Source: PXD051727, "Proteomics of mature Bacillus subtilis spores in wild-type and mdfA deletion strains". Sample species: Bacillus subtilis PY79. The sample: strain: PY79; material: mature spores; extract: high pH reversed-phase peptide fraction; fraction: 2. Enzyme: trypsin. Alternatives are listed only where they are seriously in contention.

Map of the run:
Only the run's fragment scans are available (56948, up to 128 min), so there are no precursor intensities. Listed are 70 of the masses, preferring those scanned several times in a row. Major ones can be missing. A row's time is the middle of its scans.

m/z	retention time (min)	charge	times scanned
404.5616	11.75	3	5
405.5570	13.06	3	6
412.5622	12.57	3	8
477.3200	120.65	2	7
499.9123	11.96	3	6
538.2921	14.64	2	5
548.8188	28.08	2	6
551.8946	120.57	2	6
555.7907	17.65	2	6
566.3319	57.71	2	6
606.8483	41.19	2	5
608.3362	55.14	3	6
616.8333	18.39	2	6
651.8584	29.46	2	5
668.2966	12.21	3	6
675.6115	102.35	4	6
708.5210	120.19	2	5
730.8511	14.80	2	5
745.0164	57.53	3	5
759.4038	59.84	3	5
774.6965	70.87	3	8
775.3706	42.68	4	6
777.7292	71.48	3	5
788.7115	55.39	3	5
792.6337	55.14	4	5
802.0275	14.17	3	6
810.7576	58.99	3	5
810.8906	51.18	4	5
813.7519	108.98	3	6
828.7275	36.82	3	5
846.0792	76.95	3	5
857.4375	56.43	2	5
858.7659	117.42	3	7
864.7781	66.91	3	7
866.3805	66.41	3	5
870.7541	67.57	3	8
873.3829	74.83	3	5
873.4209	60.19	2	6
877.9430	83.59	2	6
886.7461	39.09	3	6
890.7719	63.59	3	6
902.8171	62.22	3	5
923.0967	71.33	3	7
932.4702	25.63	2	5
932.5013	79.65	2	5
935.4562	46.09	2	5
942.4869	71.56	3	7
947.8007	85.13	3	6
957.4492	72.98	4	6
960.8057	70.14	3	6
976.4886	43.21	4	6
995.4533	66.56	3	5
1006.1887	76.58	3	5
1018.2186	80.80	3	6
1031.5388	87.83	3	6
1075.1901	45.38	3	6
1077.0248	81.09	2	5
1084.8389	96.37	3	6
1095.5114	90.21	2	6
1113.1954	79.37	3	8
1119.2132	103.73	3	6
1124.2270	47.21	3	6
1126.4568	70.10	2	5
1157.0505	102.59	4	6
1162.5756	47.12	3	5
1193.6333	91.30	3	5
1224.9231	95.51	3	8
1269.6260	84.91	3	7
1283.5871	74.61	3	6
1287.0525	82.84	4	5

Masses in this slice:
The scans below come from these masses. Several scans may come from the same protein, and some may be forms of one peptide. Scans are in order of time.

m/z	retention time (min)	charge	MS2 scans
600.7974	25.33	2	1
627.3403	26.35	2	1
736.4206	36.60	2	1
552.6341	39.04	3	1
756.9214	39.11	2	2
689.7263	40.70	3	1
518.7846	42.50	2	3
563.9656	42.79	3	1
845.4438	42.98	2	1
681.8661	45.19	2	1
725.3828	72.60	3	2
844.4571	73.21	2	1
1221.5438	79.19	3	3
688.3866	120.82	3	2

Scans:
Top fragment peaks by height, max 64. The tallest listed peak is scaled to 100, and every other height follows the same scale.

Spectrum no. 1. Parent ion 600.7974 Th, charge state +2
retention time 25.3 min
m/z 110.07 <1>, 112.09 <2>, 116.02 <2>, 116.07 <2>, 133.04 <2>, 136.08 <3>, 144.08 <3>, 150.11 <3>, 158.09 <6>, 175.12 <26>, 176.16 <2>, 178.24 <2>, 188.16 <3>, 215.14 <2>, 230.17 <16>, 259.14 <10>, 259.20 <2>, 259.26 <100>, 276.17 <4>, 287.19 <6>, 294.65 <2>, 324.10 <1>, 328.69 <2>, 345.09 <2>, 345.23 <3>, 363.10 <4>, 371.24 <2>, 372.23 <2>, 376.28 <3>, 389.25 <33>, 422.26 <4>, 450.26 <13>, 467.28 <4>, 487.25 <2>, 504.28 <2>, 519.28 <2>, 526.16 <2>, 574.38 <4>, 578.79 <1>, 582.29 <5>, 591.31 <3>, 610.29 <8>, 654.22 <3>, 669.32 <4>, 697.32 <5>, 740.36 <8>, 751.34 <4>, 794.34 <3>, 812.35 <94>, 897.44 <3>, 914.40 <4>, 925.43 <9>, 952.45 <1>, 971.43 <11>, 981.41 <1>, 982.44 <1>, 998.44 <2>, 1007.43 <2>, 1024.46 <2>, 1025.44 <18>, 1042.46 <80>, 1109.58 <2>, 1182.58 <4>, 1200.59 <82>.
Peak identities:
ion	m/z
immonium R-NH3	112.09
immonium C(cam)	133.04
immonium Y	136.08
y1-NH3	158.09
y1	175.12
tag ion	230.17
y2-NH3	259.14
a1	259.20
y2	276.17
b1	287.19
internal C[+57.0215]SD-H2O	345.09
internal C[+57.0215]SD	363.10
y3-H2O	371.24
y3-NH3	372.23
y3	389.25
a2	422.26
b2	450.26
y4-NH3	487.25
y4	504.28
internal YC[+57.0215]SD	526.16
a3	582.29
y5	591.31
b3	610.29
a4	669.32
b4	697.32
y6	751.34
b5-H2O	794.34
b5	812.35
a6	897.44
y7	914.40
b6	925.43
prec	1200.59
Potential peptides:
1. [+229.1629]-GYC[+57.0215]SDITR [99%]

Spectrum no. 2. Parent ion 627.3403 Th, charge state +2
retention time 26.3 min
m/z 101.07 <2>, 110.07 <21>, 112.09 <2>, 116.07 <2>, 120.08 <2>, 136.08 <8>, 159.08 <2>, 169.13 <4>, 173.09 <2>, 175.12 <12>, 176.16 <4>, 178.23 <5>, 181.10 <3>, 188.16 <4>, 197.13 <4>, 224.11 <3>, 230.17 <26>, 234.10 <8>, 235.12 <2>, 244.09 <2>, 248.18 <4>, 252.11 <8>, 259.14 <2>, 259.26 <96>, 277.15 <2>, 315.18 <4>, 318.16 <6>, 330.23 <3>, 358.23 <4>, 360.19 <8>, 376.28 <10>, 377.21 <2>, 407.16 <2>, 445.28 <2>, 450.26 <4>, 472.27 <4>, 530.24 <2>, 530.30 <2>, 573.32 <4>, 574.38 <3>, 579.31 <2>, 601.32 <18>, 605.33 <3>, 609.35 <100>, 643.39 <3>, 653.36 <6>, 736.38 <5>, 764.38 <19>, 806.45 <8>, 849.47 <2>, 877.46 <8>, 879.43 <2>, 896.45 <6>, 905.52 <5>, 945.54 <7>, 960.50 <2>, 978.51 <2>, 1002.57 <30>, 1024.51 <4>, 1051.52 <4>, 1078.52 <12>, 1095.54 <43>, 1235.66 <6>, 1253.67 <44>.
Peak identities:
ion	m/z
immonium Q	101.07
immonium R-NH3	112.09
immonium Y	136.08
y1	175.12
tag ion	230.17
y2-NH3	259.14
a1	330.23
b1	358.23
y3-NH3	360.19
y3	377.21
b2	472.27
a3	573.32
b3	601.32
y5	653.36
a4	736.38
b4	764.38
a5	849.47
b5	877.46
y7-NH3	879.43
y7	896.45
b6-H2O	960.50
b6	978.51
prec	1253.67
Potential peptides:
1. [+229.1629]-QNEYLTTR [99%]

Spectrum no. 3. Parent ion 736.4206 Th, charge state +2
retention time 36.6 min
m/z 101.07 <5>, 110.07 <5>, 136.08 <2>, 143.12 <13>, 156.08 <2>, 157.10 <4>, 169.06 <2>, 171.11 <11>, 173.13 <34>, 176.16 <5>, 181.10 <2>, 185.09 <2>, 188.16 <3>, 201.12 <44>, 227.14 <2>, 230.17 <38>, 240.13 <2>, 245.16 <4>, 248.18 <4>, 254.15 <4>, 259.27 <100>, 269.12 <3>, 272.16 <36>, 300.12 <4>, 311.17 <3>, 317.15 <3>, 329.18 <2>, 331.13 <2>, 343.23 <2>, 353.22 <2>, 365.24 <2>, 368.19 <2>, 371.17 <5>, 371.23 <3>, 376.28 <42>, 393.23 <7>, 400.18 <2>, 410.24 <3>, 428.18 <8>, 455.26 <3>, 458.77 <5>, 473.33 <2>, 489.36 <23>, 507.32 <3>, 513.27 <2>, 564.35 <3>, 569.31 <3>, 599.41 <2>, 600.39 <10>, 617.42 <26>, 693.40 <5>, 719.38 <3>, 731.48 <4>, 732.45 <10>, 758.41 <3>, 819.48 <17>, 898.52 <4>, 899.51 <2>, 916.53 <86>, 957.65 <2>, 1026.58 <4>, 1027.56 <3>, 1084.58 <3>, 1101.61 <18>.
Peak identities:
ion	m/z
immonium Q	101.07
internal VA-CO	143.12
internal VG	157.10
internal VA	171.11
a2	173.13
internal PS	185.09
b2	201.12
tag ion	230.17
b3-H2O	254.15
b3	272.16
internal PSD	300.12
internal SDQ	331.13
a4	343.23
b4-H2O	353.22
b4	371.23
y1	376.28
b5-H2O	410.24
internal QPSD	428.18
y6++	458.77
y2	489.36
y3-H2O	599.41
y3-NH3	600.39
y3	617.42
y4	732.45
y5	819.48
y6-H2O	898.52
y6-NH3	899.51
y6	916.53
y7-H2O	1026.58
y7-NH3	1027.56
y8-NH3	1084.58
y8	1101.61
Potential peptides:
1. TVAVGQPSDQLK[+229.1629] [99%]

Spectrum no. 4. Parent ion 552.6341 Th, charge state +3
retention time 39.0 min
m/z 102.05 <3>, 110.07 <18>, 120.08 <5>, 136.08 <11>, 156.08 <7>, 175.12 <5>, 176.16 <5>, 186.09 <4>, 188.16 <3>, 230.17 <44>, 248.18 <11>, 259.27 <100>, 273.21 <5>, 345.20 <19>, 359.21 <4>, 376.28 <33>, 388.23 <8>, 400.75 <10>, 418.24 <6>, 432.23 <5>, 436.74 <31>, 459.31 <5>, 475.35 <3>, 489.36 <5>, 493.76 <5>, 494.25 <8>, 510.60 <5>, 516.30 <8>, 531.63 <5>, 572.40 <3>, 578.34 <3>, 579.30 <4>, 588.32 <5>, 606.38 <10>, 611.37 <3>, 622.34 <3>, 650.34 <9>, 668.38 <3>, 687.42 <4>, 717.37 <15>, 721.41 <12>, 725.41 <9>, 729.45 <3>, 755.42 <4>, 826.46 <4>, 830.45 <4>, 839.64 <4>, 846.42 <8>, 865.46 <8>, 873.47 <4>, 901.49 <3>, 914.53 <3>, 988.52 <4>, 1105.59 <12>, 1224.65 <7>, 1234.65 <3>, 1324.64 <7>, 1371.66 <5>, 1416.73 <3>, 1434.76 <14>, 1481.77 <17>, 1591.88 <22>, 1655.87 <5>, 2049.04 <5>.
Peak identities:
ion	m/z
immonium E	102.05
immonium H	110.07
y1	175.12
tag ion	230.17
y4	418.24
b3	588.32
y6	668.38
b4	717.37
y7	755.42
y8	826.46
b5	830.45
b6	901.49
b7	988.52
Potential peptides:
1. [+229.1629]-TQEEIASHIGVSR [90%]
Probably mixed in: [+229.1629]-TDREDK[+229.1629]YDFSDK[+229.1629], charge 4, m/z 552.29; its peaks: y1 376.28, y3 578.34, y4 725.41, b5 846.42, b8 1481.77

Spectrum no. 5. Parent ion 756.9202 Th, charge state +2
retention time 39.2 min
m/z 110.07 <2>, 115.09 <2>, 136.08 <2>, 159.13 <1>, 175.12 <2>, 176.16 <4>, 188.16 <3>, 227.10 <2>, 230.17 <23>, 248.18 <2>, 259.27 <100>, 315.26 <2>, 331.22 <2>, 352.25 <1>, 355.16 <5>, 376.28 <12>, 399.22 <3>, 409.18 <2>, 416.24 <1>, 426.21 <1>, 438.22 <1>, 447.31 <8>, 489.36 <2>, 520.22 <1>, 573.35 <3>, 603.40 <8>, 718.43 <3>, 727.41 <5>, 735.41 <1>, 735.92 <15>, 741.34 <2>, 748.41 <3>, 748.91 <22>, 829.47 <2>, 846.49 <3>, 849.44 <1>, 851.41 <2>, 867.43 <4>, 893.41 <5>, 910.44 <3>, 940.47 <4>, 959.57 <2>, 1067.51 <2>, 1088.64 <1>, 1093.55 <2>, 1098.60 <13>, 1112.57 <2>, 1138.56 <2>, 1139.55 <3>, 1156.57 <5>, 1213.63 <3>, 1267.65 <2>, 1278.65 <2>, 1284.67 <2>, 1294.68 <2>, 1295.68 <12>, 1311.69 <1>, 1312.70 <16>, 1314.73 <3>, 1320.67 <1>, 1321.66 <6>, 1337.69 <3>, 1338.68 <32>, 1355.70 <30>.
Peak identities:
ion	m/z
immonium Y	136.08
tag ion	230.17
b1	331.22
y1	376.28
y2	447.31
b3	573.35
prec-NH3++	748.41
Potential peptides:
1. [+229.1629]-TLEYSENAK[+229.1629] [40%]
2. another sequence or form [60%]

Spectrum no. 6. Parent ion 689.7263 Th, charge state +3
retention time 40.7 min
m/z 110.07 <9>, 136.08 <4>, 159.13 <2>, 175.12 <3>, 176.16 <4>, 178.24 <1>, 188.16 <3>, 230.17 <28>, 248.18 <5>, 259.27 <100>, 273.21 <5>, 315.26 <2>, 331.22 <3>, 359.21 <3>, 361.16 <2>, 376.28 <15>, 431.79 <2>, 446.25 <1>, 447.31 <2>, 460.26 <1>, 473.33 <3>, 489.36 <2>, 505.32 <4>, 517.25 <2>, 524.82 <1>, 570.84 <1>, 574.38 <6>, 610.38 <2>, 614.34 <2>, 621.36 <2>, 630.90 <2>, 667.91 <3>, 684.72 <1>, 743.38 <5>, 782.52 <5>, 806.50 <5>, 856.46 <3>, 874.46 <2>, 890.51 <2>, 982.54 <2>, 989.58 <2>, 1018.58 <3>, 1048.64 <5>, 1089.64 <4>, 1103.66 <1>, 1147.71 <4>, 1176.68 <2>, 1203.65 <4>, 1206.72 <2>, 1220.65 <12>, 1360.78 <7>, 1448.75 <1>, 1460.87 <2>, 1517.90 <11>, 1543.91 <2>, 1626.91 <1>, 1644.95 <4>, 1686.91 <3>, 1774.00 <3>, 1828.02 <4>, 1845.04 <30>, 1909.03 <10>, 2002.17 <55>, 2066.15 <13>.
Peak identities:
ion	m/z
tag ion	230.17
a1	331.22
b1	359.21
y1	376.28
y3++	431.79
b2	460.26
y5++	524.82
b4-CH4SO	614.34
y7++	630.90
b5-CH4SO	743.38
b6-CH4SO	856.46
y5	1048.64
y6	1147.71
y9	1460.87
y10-CH4SO	1543.91
y11-CH4SO	1644.95
Potential peptides:
1. [+229.1629]-ETM[+15.9949]AEIVGEEK[+229.1629]K[+229.1629] [90%]

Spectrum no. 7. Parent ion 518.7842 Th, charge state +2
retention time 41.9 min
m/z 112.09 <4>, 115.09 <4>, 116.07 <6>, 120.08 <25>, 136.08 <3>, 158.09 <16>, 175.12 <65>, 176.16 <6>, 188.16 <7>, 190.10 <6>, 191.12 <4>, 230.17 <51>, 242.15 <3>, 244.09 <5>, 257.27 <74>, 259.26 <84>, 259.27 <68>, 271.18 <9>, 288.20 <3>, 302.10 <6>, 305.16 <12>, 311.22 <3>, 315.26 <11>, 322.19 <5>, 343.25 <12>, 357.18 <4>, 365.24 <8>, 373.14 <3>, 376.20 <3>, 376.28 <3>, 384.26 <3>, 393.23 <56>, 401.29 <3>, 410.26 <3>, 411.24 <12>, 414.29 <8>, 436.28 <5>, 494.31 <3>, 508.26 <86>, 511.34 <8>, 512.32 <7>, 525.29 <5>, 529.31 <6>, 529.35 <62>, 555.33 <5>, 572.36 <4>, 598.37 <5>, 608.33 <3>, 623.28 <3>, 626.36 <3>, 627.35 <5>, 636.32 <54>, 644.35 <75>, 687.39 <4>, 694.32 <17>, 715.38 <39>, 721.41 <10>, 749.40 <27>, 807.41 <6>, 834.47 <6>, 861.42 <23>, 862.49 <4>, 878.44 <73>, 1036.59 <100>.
Peak identities:
ion	m/z
immonium R-NH3	112.09
immonium F	120.08
y1-NH3	158.09
y1	175.12
tag ion	230.17
internal ADD	302.10
y2-NH3	305.16
a1	315.26
y2	322.19
b1	343.25
internal ADDA	373.14
y3-NH3	376.20
y3	393.23
b2	414.29
y5	623.28
b4	644.35
a5	687.39
y6	694.32
b5	715.38
Potential peptides:
1. [+229.1629]-IADDAFR [99%]

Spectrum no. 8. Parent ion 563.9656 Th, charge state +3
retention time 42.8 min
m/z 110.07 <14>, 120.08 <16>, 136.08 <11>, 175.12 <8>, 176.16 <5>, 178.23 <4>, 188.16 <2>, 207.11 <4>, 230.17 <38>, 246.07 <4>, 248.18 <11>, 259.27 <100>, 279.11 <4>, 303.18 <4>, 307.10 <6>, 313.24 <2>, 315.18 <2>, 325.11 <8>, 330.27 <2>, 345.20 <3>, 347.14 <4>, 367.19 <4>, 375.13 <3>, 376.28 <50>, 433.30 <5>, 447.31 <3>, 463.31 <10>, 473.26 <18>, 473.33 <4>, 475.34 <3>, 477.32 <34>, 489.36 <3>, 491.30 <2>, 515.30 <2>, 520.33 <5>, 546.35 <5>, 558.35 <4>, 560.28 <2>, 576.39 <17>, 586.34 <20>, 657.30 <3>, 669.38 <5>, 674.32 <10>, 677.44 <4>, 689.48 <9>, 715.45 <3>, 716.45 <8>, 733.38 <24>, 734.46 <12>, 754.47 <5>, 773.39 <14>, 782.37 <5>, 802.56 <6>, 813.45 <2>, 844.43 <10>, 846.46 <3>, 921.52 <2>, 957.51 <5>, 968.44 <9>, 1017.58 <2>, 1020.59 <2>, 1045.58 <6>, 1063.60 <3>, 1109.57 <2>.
Peak identities:
ion	m/z
y1	175.12
tag ion	230.17
y2	303.18
b2	473.26
a3	558.35
y4	560.28
b3	586.34
y5-NH3	657.30
b4-CH4SO	669.38
y5	674.32
b4	733.38
y6	773.39
y7	844.43
b5	846.46
y8	957.51
Potential peptides:
1. [+229.1629]-QDLM[+15.9949]IAVNQEQR [98%]

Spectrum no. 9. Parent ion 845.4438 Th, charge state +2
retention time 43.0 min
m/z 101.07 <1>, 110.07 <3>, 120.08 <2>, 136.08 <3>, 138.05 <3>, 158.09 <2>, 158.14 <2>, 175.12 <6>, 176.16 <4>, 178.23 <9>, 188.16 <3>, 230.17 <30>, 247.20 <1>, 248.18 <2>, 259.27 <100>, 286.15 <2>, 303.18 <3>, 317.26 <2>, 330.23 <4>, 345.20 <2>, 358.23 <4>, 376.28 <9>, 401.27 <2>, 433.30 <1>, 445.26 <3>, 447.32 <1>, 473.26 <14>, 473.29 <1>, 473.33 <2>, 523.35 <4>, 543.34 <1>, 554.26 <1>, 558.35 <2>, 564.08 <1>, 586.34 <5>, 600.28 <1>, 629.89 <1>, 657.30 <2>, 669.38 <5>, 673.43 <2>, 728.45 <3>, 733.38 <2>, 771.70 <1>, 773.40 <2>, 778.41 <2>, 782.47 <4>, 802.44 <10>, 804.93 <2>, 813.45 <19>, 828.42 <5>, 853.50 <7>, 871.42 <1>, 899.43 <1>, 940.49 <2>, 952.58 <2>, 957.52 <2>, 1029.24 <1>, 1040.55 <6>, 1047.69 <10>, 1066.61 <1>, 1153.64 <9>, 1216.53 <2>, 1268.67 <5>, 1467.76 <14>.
The same neutral mass as scan 8, at another charge and at about the same time. Shared peaks include that scan's b2, b3, b4, y1, y2, y6 and y8.
Peak identities:
ion	m/z
immonium Q	101.07
y1-NH3	158.09
y1	175.12
tag ion	230.17
y2-NH3	286.15
y2	303.18
a1	330.23
b1	358.23
a2	445.26
b2	473.26
a3	558.35
b3	586.34
y5-NH3	657.30
b4-CH4SO	669.38
b4	733.38
y6	773.40
b5-CH4SO	782.47
prec-CH4SO++	813.45
b6-CH4SO	853.50
y8-NH3	940.49
y8	957.52
y9-CH4SO	1040.55
b8-CH4SO	1066.61
y10-CH4SO	1153.64
y11-CH4SO	1268.67
Potential peptides:
1. [+229.1629]-QDLM[+15.9949]IAVNQEQR [90%]

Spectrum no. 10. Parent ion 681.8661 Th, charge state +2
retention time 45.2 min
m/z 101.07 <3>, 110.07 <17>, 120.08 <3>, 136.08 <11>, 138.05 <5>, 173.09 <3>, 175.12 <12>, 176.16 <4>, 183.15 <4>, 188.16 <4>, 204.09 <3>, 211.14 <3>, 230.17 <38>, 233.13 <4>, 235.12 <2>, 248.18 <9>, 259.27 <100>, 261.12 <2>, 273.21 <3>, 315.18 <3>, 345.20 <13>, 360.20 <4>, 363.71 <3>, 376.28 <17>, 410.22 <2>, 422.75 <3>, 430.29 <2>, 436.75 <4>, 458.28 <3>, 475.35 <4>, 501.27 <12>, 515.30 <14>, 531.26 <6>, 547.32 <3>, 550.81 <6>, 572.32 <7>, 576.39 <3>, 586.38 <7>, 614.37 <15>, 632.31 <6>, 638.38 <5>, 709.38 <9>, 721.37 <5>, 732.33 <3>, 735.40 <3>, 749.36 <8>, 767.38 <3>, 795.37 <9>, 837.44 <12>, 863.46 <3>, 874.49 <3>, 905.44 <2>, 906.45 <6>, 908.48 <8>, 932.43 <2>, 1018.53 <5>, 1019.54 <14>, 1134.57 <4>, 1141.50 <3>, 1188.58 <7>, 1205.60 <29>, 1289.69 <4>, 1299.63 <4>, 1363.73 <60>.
Peak identities:
ion	m/z
immonium Y	136.08
y1	175.12
tag ion	230.17
b1	345.20
y3	360.20
a2	430.29
b2	458.28
b3	515.30
a4	586.38
b4	614.37
y6-NH3	732.33
y6	749.36
b6	874.49
y8	905.44
y9	1018.53
Potential peptides:
1. [+229.1629]-DIGVPYENAR [99%]

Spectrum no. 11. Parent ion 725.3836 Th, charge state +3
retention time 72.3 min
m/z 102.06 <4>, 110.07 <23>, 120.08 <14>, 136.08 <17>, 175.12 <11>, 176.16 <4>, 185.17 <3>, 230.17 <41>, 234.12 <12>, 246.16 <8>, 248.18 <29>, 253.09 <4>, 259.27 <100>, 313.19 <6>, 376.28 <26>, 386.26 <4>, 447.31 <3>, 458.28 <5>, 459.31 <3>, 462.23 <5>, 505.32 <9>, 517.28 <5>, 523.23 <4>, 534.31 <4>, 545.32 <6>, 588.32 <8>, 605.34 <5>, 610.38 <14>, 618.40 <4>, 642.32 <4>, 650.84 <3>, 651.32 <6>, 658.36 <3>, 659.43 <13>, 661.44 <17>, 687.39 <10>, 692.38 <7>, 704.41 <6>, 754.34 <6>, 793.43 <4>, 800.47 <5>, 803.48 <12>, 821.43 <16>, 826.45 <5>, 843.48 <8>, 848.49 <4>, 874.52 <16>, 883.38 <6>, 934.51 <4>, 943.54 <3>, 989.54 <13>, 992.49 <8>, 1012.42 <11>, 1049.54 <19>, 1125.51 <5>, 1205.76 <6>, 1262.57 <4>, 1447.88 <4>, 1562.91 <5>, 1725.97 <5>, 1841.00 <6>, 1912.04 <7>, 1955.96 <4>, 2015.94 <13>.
Peak identities:
ion	m/z
immonium E	102.06
immonium H	110.07
immonium F	120.08
immonium Y	136.08
y1	175.12
tag ion	230.17
b2	458.28
y4-NH3	517.28
y4	534.31
b3	545.32
y5-NH3	588.32
y5	605.34
y6-NH3	687.39
b4	692.38
y6	704.41
a5	793.43
y7	803.48
b5	821.43
y8	874.52
b6	934.51
b7	1049.54
Potential peptides:
1. [+229.1629]-VESFELDHNAVVAPYVR [99%]

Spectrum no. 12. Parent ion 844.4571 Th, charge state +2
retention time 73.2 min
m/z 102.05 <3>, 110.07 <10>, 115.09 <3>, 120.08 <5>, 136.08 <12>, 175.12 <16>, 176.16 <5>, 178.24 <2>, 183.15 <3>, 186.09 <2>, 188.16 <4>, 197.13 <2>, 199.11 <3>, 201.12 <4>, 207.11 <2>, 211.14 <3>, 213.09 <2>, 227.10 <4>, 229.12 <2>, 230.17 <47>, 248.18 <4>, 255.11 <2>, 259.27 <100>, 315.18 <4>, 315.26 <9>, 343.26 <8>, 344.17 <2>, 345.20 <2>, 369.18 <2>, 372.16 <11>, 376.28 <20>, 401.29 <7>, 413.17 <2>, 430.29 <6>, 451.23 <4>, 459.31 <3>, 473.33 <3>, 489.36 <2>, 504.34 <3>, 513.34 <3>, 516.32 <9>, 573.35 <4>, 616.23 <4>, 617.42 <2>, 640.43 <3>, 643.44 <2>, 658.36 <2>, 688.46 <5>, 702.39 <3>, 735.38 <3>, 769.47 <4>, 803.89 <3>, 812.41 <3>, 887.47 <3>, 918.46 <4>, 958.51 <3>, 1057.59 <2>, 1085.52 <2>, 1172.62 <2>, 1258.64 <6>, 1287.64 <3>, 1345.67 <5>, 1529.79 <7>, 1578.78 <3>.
Peak identities:
ion	m/z
immonium E	102.05
y1	175.12
tag ion	230.17
a1	315.26
b1	343.26
y3	401.29
b2	430.29
y4	516.32
b4	640.43
b5	769.47
y8	918.46
Potential peptides:
1. [+229.1629]-ISPLEASEDDILR with an M+1 precursor [99%]

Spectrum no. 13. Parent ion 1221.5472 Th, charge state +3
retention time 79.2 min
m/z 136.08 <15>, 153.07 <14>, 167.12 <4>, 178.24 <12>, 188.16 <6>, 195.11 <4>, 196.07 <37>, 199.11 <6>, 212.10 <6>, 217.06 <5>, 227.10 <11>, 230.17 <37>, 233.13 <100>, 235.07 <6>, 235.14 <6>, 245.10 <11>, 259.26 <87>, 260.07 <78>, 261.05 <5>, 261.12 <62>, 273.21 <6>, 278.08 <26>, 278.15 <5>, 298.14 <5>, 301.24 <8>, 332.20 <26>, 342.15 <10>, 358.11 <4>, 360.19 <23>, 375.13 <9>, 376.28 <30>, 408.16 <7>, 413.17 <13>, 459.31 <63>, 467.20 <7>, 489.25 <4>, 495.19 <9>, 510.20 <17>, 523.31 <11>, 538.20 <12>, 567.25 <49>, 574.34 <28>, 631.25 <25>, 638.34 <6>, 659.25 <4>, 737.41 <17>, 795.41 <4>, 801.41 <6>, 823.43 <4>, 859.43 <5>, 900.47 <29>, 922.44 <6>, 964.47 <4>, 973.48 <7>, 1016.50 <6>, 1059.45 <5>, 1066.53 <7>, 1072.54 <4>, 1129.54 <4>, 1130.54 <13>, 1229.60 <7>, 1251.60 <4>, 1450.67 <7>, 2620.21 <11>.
Peak identities: no assignments
Potential peptides: unassigned

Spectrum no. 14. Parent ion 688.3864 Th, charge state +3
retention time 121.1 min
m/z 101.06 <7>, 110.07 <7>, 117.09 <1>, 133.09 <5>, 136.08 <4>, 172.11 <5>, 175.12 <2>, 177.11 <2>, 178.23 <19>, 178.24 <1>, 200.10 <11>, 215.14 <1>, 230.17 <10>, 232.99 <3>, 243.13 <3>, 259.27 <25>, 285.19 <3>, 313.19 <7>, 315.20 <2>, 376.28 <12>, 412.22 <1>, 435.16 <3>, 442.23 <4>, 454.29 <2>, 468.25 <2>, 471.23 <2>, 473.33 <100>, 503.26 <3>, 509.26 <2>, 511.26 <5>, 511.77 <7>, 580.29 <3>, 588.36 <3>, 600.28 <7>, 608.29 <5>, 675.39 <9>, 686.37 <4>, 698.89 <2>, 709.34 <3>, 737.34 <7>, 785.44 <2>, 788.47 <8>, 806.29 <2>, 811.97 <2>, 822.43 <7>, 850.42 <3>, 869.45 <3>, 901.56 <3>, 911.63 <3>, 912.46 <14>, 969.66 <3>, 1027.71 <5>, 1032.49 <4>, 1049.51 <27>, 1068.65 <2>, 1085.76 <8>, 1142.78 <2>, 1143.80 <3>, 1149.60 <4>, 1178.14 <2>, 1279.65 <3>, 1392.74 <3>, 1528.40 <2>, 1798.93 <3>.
Peak identities: no assignments
Potential peptides: no confident match

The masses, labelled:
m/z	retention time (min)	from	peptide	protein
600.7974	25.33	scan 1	[+229.1629]-GYC[+57.0215]SDITR	yqhT (or a close relative)
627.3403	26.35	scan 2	[+229.1629]-QNEYLTTR	rqcH
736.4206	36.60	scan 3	TVAVGQPSDQLK[+229.1629]	yqhT
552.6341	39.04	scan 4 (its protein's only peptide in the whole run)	[+229.1629]-TQEEIASHIGVSR	xre (rests on one peptide)
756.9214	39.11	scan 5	[+229.1629]-TLEYSENAK[+229.1629] (only a guess)	rqcH, if the peptide is right
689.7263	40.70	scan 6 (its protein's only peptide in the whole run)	[+229.1629]-ETM[+15.9949]AEIVGEEK[+229.1629]K[+229.1629]	yraH (rests on one peptide)
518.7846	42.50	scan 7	[+229.1629]-IADDAFR	yqhT
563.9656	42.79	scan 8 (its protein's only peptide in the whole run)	[+229.1629]-QDLM[+15.9949]IAVNQEQR	ydfS (rests on one peptide)
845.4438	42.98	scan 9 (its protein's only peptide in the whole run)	[+229.1629]-QDLM[+15.9949]IAVNQEQR	ydfS (rests on one peptide)
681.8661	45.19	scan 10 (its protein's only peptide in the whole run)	[+229.1629]-DIGVPYENAR	sirB (rests on one peptide)
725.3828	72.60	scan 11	[+229.1629]-VESFELDHNAVVAPYVR	luxS
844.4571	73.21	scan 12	[+229.1629]-ISPLEASEDDILR with an M+1 precursor	rqcH
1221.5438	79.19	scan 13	no label	-
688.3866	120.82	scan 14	no label	-

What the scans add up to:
- Scans 1, 3 and 7: 3 peptides of Uncharacterized peptidase YqhT (yqhT, P54518). These scans cover residues 142-148 and 219-238 of its 353 residues. 1 of the peptides could also come from a close relative.
- Scans 2 and 12: 2 peptides of Rqc2 homolog RqcH (rqcH, O34693). These scans cover residues 171-183 and 469-476 of its 570 residues. Scan 5 may belong here too.